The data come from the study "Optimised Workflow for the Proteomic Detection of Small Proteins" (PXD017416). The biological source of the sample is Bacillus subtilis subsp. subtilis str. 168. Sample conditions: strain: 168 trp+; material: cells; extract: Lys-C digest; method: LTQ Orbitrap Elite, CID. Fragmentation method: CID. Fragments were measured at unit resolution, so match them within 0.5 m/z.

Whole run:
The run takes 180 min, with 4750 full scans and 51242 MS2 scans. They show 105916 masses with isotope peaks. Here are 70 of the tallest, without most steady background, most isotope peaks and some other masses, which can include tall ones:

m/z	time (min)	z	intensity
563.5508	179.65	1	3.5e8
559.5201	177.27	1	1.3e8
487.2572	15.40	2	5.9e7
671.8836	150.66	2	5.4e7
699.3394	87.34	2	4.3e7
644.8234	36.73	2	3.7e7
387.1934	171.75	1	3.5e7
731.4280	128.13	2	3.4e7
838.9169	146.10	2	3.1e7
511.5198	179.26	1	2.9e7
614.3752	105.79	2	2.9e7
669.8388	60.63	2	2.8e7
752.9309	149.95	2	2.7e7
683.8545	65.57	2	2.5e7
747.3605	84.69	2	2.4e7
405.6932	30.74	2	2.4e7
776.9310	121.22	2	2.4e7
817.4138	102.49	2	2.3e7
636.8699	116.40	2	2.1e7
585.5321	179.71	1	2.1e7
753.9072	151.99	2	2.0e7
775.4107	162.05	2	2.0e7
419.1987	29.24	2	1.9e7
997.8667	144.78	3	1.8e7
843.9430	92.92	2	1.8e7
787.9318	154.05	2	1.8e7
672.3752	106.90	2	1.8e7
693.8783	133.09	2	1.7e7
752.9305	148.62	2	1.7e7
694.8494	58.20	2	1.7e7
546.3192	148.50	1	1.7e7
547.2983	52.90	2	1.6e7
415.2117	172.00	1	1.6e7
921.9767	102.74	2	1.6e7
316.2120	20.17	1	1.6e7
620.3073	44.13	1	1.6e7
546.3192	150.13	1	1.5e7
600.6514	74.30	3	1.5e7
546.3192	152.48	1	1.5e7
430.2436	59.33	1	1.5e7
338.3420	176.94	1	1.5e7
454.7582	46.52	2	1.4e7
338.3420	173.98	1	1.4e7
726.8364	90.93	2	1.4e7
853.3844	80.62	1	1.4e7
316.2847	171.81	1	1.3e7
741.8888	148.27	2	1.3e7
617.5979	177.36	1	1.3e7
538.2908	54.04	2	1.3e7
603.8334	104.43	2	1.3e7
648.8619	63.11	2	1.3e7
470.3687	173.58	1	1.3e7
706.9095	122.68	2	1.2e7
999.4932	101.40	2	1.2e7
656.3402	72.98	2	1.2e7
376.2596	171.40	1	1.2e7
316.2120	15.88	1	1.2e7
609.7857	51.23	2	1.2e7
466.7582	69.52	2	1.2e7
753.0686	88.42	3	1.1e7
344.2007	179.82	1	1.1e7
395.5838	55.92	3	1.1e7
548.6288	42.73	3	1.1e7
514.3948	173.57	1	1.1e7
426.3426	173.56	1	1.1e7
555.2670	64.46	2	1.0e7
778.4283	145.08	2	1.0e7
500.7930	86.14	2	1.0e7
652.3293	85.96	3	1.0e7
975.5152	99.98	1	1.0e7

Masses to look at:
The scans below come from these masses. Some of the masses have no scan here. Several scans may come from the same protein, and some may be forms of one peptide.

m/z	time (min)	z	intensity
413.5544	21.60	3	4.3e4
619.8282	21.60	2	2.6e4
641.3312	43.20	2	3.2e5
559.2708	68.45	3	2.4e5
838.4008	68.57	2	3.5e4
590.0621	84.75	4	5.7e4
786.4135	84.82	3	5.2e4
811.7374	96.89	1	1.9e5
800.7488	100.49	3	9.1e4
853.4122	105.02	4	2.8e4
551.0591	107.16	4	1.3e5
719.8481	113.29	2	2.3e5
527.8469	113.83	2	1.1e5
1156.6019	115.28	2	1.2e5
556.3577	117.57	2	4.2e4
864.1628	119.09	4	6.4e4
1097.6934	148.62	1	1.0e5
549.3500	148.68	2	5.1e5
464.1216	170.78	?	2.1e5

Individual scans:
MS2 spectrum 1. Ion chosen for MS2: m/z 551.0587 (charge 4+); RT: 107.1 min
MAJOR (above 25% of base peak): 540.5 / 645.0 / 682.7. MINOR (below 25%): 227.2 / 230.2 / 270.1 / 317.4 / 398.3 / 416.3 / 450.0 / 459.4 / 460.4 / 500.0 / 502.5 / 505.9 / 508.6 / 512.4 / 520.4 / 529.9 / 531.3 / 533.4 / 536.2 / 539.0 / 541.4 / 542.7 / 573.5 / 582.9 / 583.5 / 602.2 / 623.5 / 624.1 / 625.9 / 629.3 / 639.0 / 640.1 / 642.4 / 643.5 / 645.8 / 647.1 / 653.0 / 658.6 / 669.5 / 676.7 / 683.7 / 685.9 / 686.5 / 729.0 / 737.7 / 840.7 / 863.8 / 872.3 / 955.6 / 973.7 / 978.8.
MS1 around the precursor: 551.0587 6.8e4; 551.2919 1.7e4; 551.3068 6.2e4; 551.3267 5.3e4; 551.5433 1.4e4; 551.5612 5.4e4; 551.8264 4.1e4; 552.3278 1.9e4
Peak assignments: no assignments
Matches: unknown

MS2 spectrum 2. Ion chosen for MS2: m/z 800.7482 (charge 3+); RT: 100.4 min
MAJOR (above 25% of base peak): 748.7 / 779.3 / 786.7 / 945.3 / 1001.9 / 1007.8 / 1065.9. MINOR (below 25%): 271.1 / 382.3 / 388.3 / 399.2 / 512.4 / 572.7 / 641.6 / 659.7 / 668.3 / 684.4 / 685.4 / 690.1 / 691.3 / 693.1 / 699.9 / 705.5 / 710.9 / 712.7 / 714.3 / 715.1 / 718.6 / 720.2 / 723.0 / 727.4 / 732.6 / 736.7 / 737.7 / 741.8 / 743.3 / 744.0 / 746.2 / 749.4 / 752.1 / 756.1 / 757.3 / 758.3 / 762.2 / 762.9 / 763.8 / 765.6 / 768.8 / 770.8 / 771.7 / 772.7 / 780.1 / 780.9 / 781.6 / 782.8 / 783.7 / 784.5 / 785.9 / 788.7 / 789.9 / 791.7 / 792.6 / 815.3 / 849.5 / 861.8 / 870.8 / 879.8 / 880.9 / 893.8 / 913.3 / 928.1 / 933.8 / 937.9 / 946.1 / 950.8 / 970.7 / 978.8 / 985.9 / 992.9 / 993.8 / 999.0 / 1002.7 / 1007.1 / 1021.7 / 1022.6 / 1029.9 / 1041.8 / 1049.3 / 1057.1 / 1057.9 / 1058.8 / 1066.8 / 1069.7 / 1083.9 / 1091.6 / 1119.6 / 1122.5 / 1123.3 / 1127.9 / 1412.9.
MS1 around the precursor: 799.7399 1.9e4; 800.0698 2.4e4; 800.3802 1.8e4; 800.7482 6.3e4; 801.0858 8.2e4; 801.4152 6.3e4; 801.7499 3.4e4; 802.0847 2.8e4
Peak assignments: b2 = 271.1, y4 = 388.3, b3 = 399.2, b4 = 512.4, y17(3+) = 668.3, y12(2+) = 693.1, y18(3+) = 710.9, y19(3+) = 748.7, y13(2+) = 757.3, y14(2+) = 815.3, y15(2+) = 879.8, y16(2+) = 945.3, y17(2+) = 1001.9, b16(2+) = 1007.1, y18(2+) = 1065.9, y19(2+) = 1122.5, b19(2+) = 1127.9
Matches:
1. [Carbamyl]-NLQIMEDEQLIQRSRDLGAK [0.75]

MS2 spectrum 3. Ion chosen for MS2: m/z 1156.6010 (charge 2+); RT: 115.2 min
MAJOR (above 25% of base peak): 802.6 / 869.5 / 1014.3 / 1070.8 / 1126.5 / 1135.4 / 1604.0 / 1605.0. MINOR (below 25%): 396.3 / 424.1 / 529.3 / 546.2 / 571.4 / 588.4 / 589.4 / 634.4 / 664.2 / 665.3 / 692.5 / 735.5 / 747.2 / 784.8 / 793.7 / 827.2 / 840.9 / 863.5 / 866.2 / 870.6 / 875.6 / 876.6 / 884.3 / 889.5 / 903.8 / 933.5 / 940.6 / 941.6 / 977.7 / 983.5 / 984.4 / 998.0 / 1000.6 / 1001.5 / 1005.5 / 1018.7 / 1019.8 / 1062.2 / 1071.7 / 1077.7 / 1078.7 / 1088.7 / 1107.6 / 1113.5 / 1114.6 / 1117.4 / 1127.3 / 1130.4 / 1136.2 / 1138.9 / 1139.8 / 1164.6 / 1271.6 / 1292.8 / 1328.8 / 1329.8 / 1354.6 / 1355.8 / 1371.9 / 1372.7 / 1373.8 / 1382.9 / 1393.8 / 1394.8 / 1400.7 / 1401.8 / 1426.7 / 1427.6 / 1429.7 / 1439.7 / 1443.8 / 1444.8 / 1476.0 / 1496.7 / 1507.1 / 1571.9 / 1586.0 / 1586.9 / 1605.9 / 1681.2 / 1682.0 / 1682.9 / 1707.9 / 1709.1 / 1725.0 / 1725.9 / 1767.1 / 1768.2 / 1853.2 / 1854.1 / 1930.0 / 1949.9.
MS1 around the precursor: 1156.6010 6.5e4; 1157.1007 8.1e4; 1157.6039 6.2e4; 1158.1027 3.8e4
Peak assignments: b4 = 546.2, y5-NH3 = 571.4, y5 = 588.4, y5 13C = 589.4, y15(2+) = 802.6, y8 = 869.5, y8 13C = 870.6, y16(2+) = 884.3, y9 = 940.6, y9 13C = 941.6, y18(2+) = 1014.3, y19(2+) = 1070.8, y10 = 1077.7, y10 13C = 1078.7, y11 = 1164.6, y12 = 1292.8, b11 = 1372.7, b11 13C = 1373.8, y13 = 1393.8, y13 13C = 1394.8, b12-NH3 = 1426.7, b12-NH3 13C = 1427.6, b12 = 1443.8, b12 13C = 1444.8, y15-H2O = 1586.0, y15-NH3 = 1586.9, y15 = 1604.0, y15 13C = 1605.0, b15-NH3 = 1707.9, b15 = 1725.0, b15 13C = 1725.9, y16 = 1767.1, y16 13C = 1768.2, y17 = 1930.0
Matches:
1. [Carbamyl]-ELPYYPLTQSHAPAIQLAEK [0.80]

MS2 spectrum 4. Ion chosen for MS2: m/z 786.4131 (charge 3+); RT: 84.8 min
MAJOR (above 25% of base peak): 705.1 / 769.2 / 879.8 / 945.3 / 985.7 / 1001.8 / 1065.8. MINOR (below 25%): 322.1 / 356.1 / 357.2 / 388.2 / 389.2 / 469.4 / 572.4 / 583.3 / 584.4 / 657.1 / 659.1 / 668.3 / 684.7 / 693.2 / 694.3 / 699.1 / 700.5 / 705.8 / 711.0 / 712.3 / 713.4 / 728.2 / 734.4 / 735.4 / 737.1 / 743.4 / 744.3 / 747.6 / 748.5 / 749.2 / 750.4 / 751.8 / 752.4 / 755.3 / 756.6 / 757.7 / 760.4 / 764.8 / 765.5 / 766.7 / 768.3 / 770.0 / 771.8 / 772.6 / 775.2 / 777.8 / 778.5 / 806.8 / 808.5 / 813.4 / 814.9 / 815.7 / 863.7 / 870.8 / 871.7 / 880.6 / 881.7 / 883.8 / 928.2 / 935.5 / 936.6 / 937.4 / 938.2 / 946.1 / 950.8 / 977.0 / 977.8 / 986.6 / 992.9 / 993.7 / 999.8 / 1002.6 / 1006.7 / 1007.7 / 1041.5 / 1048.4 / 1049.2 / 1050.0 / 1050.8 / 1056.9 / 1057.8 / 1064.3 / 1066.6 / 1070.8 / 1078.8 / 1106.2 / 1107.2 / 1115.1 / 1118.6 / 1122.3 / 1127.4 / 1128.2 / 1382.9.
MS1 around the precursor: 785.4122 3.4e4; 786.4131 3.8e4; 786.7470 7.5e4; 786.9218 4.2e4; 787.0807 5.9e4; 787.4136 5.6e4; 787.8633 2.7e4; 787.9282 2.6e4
Peak assignments: b3 = 356.1, b3 13C = 357.2, y4 = 388.2, b4 = 469.4, b5-NH3 = 583.3, y18-H2O(3+) or y18-NH3(3+) = 705.1, y18(3+) = 711.0, y13(2+) = 757.7, y15(2+) = 879.8, y16(2+) = 945.3, b16(2+) = 985.7, y17(2+) = 1001.8, y18(2+) = 1065.8
Matches:
1. NLQIMEDEQLIQRSRDLGAK [0.99]

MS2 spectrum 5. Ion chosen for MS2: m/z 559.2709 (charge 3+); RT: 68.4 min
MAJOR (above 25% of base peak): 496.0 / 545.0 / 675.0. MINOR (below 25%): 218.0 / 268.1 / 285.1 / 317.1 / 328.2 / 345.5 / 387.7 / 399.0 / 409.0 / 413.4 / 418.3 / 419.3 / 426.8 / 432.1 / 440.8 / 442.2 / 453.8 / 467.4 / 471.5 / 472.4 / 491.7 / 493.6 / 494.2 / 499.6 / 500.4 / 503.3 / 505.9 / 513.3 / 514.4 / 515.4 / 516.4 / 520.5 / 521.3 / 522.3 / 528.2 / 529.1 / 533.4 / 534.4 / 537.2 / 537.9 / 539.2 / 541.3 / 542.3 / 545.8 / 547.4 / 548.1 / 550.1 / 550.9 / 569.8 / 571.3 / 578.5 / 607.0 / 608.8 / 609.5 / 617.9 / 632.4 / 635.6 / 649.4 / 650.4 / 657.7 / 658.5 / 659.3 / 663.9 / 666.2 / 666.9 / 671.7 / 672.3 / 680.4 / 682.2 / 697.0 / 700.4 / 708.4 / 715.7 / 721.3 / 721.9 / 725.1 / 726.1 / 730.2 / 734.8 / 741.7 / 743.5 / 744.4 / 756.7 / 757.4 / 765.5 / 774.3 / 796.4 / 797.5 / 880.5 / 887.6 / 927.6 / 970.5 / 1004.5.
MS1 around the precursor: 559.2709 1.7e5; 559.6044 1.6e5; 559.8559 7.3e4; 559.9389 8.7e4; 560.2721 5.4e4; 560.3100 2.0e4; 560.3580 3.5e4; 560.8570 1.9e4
Peak assignments: b2 = 328.2, b7(2+) = 440.8, b3 = 442.2, y8(2+) = 467.4, y13(3+) = 496.0, y5-H2O or y9(2+) = 503.3, b8(2+) = 514.4, y5 = 521.3, y5 13C = 522.3, b9(2+) = 578.5, b10(2+) = 607.0, y11(2+) = 617.9, y6 = 649.4, y6 13C = 650.4, y12(2+) = 675.0, b11(2+) = 680.4, b12(2+) = 730.2, y13(2+) or b6 = 743.5, b13(2+) = 765.5, y7 = 796.4, y7 13C = 797.5
Matches:
1. [Carbamyl]-FHNETAHFQGFVAK [0.85]

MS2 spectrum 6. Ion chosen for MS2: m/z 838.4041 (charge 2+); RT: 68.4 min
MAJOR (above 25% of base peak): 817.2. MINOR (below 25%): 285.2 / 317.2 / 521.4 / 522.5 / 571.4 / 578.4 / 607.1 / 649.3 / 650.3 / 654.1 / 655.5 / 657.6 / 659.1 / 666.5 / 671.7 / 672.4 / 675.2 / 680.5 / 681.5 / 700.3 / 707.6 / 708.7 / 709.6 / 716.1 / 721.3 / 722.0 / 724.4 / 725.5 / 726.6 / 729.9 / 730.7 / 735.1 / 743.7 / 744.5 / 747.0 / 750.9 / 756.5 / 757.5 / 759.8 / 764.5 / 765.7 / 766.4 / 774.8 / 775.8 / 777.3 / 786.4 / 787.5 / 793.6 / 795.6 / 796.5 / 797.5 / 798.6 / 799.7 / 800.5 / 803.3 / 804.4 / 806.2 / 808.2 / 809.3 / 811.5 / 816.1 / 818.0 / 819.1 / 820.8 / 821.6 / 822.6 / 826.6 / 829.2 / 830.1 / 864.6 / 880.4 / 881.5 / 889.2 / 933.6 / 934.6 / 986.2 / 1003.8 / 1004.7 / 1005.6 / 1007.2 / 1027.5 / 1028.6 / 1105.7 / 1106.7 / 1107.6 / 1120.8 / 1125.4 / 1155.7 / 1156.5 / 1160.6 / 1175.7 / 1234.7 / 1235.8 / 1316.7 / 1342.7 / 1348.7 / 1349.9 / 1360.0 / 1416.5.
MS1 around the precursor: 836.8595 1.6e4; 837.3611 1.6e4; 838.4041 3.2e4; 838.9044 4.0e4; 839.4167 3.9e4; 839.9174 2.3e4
The same neutral mass as scan 5, at another charge and at about the same time. Shared peaks include that scan's b11(2+), y5, y6 and y7.
Peak assignments: y5 = 521.4, y5 13C = 522.5, b4 = 571.4, y6 = 649.3, b11(2+) = 680.5, b6-H2O = 725.5, y13(2+) = 743.7, y7 = 796.5, y7 13C = 797.5, b7 = 880.4, b7 13C = 881.5, y8 = 933.6, y8 13C = 934.6, y9 = 1004.7, y9 13C = 1005.6, b8 = 1027.5, b8 13C = 1028.6, y10 = 1105.7, b9 = 1155.7, b9 13C = 1156.5, y11 = 1234.7, y11 13C = 1235.8, y12 = 1348.7, y12 13C = 1349.9
Matches:
1. [Carbamyl]-FHNETAHFQGFVAK [0.85]

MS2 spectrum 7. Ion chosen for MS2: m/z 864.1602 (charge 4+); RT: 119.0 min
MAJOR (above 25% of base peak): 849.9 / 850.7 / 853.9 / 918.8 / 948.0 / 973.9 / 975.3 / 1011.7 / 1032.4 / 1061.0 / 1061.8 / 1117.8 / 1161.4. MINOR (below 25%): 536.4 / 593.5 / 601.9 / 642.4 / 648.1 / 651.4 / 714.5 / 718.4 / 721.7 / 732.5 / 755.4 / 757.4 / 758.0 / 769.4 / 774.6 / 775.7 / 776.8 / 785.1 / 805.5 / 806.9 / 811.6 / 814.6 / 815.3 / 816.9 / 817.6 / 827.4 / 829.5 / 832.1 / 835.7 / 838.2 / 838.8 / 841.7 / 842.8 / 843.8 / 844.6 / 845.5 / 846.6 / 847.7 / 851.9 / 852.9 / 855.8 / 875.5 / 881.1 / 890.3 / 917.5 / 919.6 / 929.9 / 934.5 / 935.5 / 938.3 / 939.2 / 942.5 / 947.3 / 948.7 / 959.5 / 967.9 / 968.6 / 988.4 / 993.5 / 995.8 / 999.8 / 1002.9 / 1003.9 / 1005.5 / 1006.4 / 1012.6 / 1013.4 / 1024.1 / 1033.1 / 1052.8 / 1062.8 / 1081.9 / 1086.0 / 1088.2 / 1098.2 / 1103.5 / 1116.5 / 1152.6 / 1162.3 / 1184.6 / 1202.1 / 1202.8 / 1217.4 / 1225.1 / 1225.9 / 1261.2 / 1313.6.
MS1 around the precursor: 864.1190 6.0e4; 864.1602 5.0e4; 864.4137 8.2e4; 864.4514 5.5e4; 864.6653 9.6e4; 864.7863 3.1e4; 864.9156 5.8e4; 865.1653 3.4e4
Peak assignments: y4 = 536.4, y5 = 651.4, b5 = 718.4, b6 = 805.5, y14(2+) = 835.7, b14(2+) = 849.9, b7 = 934.5, b7 13C = 935.5, y7 = 942.5, b25(3+) = 973.9, b8 = 1005.5, b8 13C = 1006.4, y17(2+) = 1011.7, y18(2+) = 1061.0, y19(2+) = 1117.8, y20(2+) = 1161.4, y10 = 1184.6, y21(2+) = 1225.1, y11 = 1313.6
Matches:
1. [Carbamyl]-REEFLSEAQSLVQHSRAEEGNAQYDLFEK [0.75]

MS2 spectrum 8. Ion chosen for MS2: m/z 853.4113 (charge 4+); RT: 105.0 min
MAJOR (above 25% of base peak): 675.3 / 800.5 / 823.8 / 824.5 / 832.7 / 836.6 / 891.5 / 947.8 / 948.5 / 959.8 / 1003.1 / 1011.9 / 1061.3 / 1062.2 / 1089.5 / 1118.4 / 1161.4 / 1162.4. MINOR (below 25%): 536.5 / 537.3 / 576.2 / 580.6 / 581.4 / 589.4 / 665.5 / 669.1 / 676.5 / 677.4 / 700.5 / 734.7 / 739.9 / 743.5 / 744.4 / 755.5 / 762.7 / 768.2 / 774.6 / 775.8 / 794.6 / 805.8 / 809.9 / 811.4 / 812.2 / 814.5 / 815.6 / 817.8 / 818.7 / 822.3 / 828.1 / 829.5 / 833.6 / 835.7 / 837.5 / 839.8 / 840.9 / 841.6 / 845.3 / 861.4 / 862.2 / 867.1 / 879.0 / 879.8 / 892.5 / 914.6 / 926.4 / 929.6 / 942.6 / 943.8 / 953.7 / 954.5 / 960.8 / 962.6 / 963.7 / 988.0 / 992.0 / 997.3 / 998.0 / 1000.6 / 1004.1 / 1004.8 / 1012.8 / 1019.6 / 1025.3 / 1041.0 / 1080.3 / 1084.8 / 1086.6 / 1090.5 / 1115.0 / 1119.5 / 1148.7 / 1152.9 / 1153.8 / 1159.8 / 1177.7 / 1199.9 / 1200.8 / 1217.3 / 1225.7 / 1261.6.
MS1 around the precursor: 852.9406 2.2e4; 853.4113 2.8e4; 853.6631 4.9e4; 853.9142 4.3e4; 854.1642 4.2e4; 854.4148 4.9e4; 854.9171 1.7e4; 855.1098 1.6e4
Peak assignments: y4 = 536.5, b5 = 675.3, b21(3+) = 800.5, y6 = 814.5, y6 13C = 815.6, b22(3+) = 823.8, b14(2+) = 828.1, y14(2+) = 835.7, y15(2+) = 879.0, b7 = 891.5, b7 13C = 892.5, y7 = 942.6, y7 13C = 943.8, y16(2+) = 947.8, b8 = 962.6, b8 13C = 963.7, y17(2+) = 1011.9, y18(2+) = 1061.3, y20(2+) = 1161.4, b21(2+) = 1199.9
Matches:
1. REEFLSEAQSLVQHSRAEEGNAQYDLFEK [0.99]

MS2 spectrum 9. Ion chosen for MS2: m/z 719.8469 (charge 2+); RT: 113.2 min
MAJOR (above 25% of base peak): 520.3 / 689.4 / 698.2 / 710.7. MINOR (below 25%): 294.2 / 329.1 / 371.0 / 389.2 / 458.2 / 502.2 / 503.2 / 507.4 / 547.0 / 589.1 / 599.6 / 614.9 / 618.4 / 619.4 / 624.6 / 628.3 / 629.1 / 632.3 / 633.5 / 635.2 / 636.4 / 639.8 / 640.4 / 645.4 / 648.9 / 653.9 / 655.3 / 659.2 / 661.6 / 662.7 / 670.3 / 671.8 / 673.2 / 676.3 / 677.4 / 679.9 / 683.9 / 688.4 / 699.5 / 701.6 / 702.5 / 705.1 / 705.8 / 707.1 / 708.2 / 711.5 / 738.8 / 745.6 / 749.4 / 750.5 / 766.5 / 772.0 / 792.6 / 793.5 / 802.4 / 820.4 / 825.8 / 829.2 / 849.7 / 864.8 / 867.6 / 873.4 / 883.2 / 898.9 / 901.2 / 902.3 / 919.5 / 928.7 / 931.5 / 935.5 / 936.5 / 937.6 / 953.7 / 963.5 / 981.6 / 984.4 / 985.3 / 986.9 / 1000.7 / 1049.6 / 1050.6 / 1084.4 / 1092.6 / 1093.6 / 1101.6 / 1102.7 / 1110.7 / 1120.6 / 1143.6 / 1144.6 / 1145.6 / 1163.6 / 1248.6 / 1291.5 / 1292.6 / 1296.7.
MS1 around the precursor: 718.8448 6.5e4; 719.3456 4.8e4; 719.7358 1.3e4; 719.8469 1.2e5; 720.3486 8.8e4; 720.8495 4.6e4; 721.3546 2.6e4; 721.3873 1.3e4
Peak assignments: y3 = 389.2, b4 = 458.2, y4 = 520.3, y5 = 619.4, y11(2+) = 648.9, b6-H2O = 655.3, precursor-H2O(2+) = 710.7, y6-NH3 = 749.4, y6 = 766.5, b7-H2O = 802.4, b7 = 820.4, y7 = 867.6, b8 = 919.5, y8 = 981.6, b9 = 1050.6, y9-H2O = 1092.6, y9 = 1110.7, b10 = 1163.6, b11 = 1292.6, y11 = 1296.7
Matches:
1. [Carbamyl]-VGEENTFVMLEK [0.90]

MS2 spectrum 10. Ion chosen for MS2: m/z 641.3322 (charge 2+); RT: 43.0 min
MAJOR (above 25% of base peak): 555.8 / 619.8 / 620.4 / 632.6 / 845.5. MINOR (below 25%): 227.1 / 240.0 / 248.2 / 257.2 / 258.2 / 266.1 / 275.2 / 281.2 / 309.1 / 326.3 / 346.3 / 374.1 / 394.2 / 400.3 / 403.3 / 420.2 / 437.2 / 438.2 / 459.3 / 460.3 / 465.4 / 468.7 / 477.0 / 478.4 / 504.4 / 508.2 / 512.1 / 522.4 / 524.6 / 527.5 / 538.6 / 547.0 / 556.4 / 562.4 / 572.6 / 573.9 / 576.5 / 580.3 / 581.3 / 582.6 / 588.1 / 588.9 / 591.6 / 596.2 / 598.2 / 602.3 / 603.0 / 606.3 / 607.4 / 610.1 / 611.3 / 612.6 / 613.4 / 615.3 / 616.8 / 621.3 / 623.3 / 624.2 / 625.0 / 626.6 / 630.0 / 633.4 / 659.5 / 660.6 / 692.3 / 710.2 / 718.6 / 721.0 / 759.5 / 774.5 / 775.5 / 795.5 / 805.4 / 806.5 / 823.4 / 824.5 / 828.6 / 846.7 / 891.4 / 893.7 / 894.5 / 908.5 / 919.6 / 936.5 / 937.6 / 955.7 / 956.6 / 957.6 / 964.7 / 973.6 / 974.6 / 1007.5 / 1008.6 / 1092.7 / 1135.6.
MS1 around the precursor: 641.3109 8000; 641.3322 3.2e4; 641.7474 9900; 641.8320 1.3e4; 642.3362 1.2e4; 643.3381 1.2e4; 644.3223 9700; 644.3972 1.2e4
Peak assignments: y2-H2O = 257.2, y2 = 275.2, a3 = 281.2, b3 = 309.1, y3 = 346.3, b4 = 437.2, b4 13C = 438.2, y4 = 459.3, y4 13C = 460.3, b5 = 508.2, y10(2+) = 555.8, y11(2+) = 591.6, b6-NH3 = 606.3, b6 = 623.3, precursor-H2O(2+) = 632.6, y6 = 659.5, y6 13C = 660.6, b7 = 710.2, y7 = 774.5, y7 13C = 775.5, b8-H2O = 805.4, b8 = 823.4, b8 13C = 824.5, y8-NH3 = 828.6, y8 = 845.5, y8 13C = 846.7, b9 = 936.5, b9 13C = 937.6, y9-NH3 = 956.6, y9-NH3 13C = 957.6, y9 = 973.6, y9 13C = 974.6, b10 = 1007.5, b10 13C = 1008.6, b11 = 1135.6
Matches:
1. [Carbamyl]-GAHQADSLIAQK [0.80]

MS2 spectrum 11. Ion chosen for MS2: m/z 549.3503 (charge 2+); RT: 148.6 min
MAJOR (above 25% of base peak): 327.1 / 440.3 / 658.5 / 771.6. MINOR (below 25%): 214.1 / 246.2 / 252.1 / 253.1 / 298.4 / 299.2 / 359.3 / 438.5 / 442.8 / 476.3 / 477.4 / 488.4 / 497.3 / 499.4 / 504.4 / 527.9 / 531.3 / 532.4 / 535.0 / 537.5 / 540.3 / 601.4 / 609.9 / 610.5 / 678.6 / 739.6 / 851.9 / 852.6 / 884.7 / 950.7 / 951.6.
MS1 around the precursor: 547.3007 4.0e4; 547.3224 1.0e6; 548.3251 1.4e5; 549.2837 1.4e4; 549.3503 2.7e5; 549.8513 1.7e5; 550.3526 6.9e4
Peak assignments: b2 = 214.1, a3 = 299.2, b3 = 327.1, y3 = 359.3, b4 = 440.3, y8(2+) = 442.8, y4 = 488.4, b5 = 497.3, y9(2+) = 499.4, precursor-H2O(2+) = 540.3, y5 = 601.4, b6 = 610.5, y6 = 658.5, b7 = 739.6, y7 = 771.6, b8 = 852.6, y8 = 884.7, b9 = 951.6
Matches:
1. [Carbamyl]-GLLIGIELVK [0.90]

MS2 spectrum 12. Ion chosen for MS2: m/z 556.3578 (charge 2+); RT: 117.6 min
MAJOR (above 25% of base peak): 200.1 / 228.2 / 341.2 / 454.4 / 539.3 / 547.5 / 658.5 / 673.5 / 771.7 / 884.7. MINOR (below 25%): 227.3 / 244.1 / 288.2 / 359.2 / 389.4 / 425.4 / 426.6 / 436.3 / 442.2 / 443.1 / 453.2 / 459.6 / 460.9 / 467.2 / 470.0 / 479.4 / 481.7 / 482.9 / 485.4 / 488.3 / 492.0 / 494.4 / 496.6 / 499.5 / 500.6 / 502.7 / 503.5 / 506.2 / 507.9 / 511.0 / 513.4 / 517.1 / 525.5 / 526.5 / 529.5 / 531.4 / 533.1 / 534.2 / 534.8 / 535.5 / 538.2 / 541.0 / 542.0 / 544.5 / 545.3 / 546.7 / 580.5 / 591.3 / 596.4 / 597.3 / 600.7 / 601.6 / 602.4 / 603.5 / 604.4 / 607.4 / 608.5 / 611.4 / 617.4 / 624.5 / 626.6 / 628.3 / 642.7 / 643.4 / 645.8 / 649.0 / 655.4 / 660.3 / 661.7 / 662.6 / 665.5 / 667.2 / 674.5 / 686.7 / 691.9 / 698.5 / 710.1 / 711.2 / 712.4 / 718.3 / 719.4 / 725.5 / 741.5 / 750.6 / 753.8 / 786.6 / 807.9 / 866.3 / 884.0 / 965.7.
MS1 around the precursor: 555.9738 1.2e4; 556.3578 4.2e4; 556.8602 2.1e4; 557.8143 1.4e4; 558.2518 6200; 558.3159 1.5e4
Relative to scan 11, this peptide measures about 14.02 Da heavier. The peaks in common include scan 11's y3, y4, y6, y7, y8 and y8(2+). Moved by the same mass: that scan's b2 to 228.2, b3 to 341.2, b4 to 454.4, b6 to 624.5, b9 to 965.7.
Peak assignments: a2 = 200.1, b2 = 228.2, b3 = 341.2, y3 = 359.2, b4-H2O = 436.3, y8(2+) = 443.1, b4 = 454.4, y4 = 488.3, precursor-H2O(2+) = 547.5, b6 = 624.5, y6 = 658.5, y7 = 771.7, y8 = 884.7, b9 = 965.7
Matches:
1. [Carbamidomethyl]-GLLIGIELVK [0.85]

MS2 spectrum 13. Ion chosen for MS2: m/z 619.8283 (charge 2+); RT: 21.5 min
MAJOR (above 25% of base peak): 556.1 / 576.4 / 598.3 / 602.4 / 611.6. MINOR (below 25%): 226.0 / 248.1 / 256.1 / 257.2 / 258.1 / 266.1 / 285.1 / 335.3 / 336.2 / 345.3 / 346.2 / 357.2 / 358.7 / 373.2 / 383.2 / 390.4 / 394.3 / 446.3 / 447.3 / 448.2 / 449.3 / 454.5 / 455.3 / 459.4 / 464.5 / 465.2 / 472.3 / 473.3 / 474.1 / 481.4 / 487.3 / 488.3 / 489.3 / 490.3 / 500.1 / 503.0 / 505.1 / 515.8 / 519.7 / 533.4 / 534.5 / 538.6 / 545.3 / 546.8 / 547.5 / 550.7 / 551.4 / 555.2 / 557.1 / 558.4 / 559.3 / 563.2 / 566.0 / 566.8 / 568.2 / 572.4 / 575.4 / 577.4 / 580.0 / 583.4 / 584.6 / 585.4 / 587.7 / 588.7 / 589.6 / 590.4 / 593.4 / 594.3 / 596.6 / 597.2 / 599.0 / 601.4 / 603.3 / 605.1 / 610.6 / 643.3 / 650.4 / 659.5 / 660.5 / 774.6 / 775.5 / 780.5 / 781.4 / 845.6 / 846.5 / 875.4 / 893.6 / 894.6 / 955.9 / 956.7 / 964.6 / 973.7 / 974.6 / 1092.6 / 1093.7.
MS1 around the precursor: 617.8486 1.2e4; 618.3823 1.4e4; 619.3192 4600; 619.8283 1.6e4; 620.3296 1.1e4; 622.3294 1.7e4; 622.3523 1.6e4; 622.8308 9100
Peak assignments: b3-H2O = 248.1, b3 = 266.1, y3 = 346.2, b4 = 394.3, b5-NH3 = 448.2, y4 = 459.4, b5 = 465.2, y10(2+) = 556.1, b6-NH3 = 563.2, y5 = 572.4, precursor-H2O(2+) = 610.6, y6 = 659.5, y6 13C = 660.5, y7 = 774.6, y7 13C = 775.5, b8 = 780.5, b8 13C = 781.4, y8 = 845.6, y8 13C = 846.5, b9-H2O = 875.4, b9 = 893.6, b9 13C = 894.6, b10 = 964.6, y9 = 973.7, y9 13C = 974.6
Matches:
1. GAHQADSLIAQK [0.99]

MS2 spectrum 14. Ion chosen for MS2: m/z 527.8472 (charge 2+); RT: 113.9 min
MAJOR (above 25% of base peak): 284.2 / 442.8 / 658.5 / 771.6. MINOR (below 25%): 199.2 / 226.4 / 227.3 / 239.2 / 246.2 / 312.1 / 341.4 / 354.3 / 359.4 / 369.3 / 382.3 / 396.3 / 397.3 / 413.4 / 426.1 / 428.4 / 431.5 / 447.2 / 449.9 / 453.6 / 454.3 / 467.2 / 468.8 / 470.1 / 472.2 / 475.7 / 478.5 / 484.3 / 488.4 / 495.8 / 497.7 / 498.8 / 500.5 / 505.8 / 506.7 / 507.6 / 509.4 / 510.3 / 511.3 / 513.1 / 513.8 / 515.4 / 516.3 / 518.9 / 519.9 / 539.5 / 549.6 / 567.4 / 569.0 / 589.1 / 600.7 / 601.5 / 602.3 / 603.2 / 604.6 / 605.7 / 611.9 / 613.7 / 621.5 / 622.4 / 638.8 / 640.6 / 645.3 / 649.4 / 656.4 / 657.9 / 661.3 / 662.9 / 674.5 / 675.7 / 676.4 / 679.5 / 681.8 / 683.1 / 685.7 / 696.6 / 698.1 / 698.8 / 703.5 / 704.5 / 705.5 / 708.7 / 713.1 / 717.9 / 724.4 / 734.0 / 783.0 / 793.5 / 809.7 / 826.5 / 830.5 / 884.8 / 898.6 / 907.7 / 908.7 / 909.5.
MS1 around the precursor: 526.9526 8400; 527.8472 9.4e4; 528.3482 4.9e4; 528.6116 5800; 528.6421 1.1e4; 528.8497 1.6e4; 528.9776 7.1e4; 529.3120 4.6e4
Compared with scan 12, this peptide measures about 57.02 Da lighter. Shared peaks include that scan's y3, y4, y6, y7, y8 and y8(2+). Moved by the same mass: scan 12's b3 to 284.2, b4 to 397.3, b6 to 567.4, b9 to 908.7.
Peak assignments: b3 = 284.2, y3 = 359.4, a4 = 369.3, b4 = 397.3, y8(2+) = 442.8, b5 = 454.3, y4 = 488.4, precursor-H2O(2+) = 518.9, b6 = 567.4, y5 = 601.5, y5 13C = 602.3, y6 = 658.5, b7 = 696.6, y7 = 771.6, b8 = 809.7, y8 = 884.8, b9 = 908.7
Matches:
1. GLLIGIELVK [0.99]

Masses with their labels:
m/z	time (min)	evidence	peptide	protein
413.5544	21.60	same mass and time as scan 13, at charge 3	GAHQADSLIAQK	yhxA
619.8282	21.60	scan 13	GAHQADSLIAQK	yhxA
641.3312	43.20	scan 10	[Carbamyl]-GAHQADSLIAQK (uncertain)	yhxA, if the peptide is right
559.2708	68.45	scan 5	[Carbamyl]-FHNETAHFQGFVAK	ycnE
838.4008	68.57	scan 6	[Carbamyl]-FHNETAHFQGFVAK	ycnE
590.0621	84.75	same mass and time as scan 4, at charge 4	NLQIMEDEQLIQRSRDLGAK	yhxA
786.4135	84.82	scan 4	NLQIMEDEQLIQRSRDLGAK	yhxA
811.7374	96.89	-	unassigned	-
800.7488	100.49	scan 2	[Carbamyl]-NLQIMEDEQLIQRSRDLGAK (uncertain)	yhxA, if the peptide is right
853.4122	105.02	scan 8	REEFLSEAQSLVQHSRAEEGNAQYDLFEK	ycnE
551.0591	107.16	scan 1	unassigned	-
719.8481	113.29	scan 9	[Carbamyl]-VGEENTFVMLEK	ycnE
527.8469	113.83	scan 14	GLLIGIELVK	yhxA
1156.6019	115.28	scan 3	[Carbamyl]-ELPYYPLTQSHAPAIQLAEK (uncertain)	yhxA, if the peptide is right
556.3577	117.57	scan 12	[Carbamidomethyl]-GLLIGIELVK	yhxA
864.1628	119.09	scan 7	[Carbamyl]-REEFLSEAQSLVQHSRAEEGNAQYDLFEK (uncertain)	ycnE, if the peptide is right
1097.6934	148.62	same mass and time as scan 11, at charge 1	[Carbamyl]-GLLIGIELVK	yhxA
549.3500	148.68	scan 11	[Carbamyl]-GLLIGIELVK	yhxA
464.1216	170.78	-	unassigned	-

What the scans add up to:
- Scans 4, 11, 12, 13 and 14: 3 peptides of Uncharacterized aminotransferase YhxA (yhxA, P33189). These scans cover residues 29-40, 333-352 and 373-382 of its 450 residues. Scans 2, 3 and 10 may belong here too.
- Scans 5, 6, 8 and 9: 3 peptides of Putative monooxygenase YcnE (ycnE, P94425). These scans cover residues 15-55 and 64-77 of its 95 residues. Scan 7 may belong here too.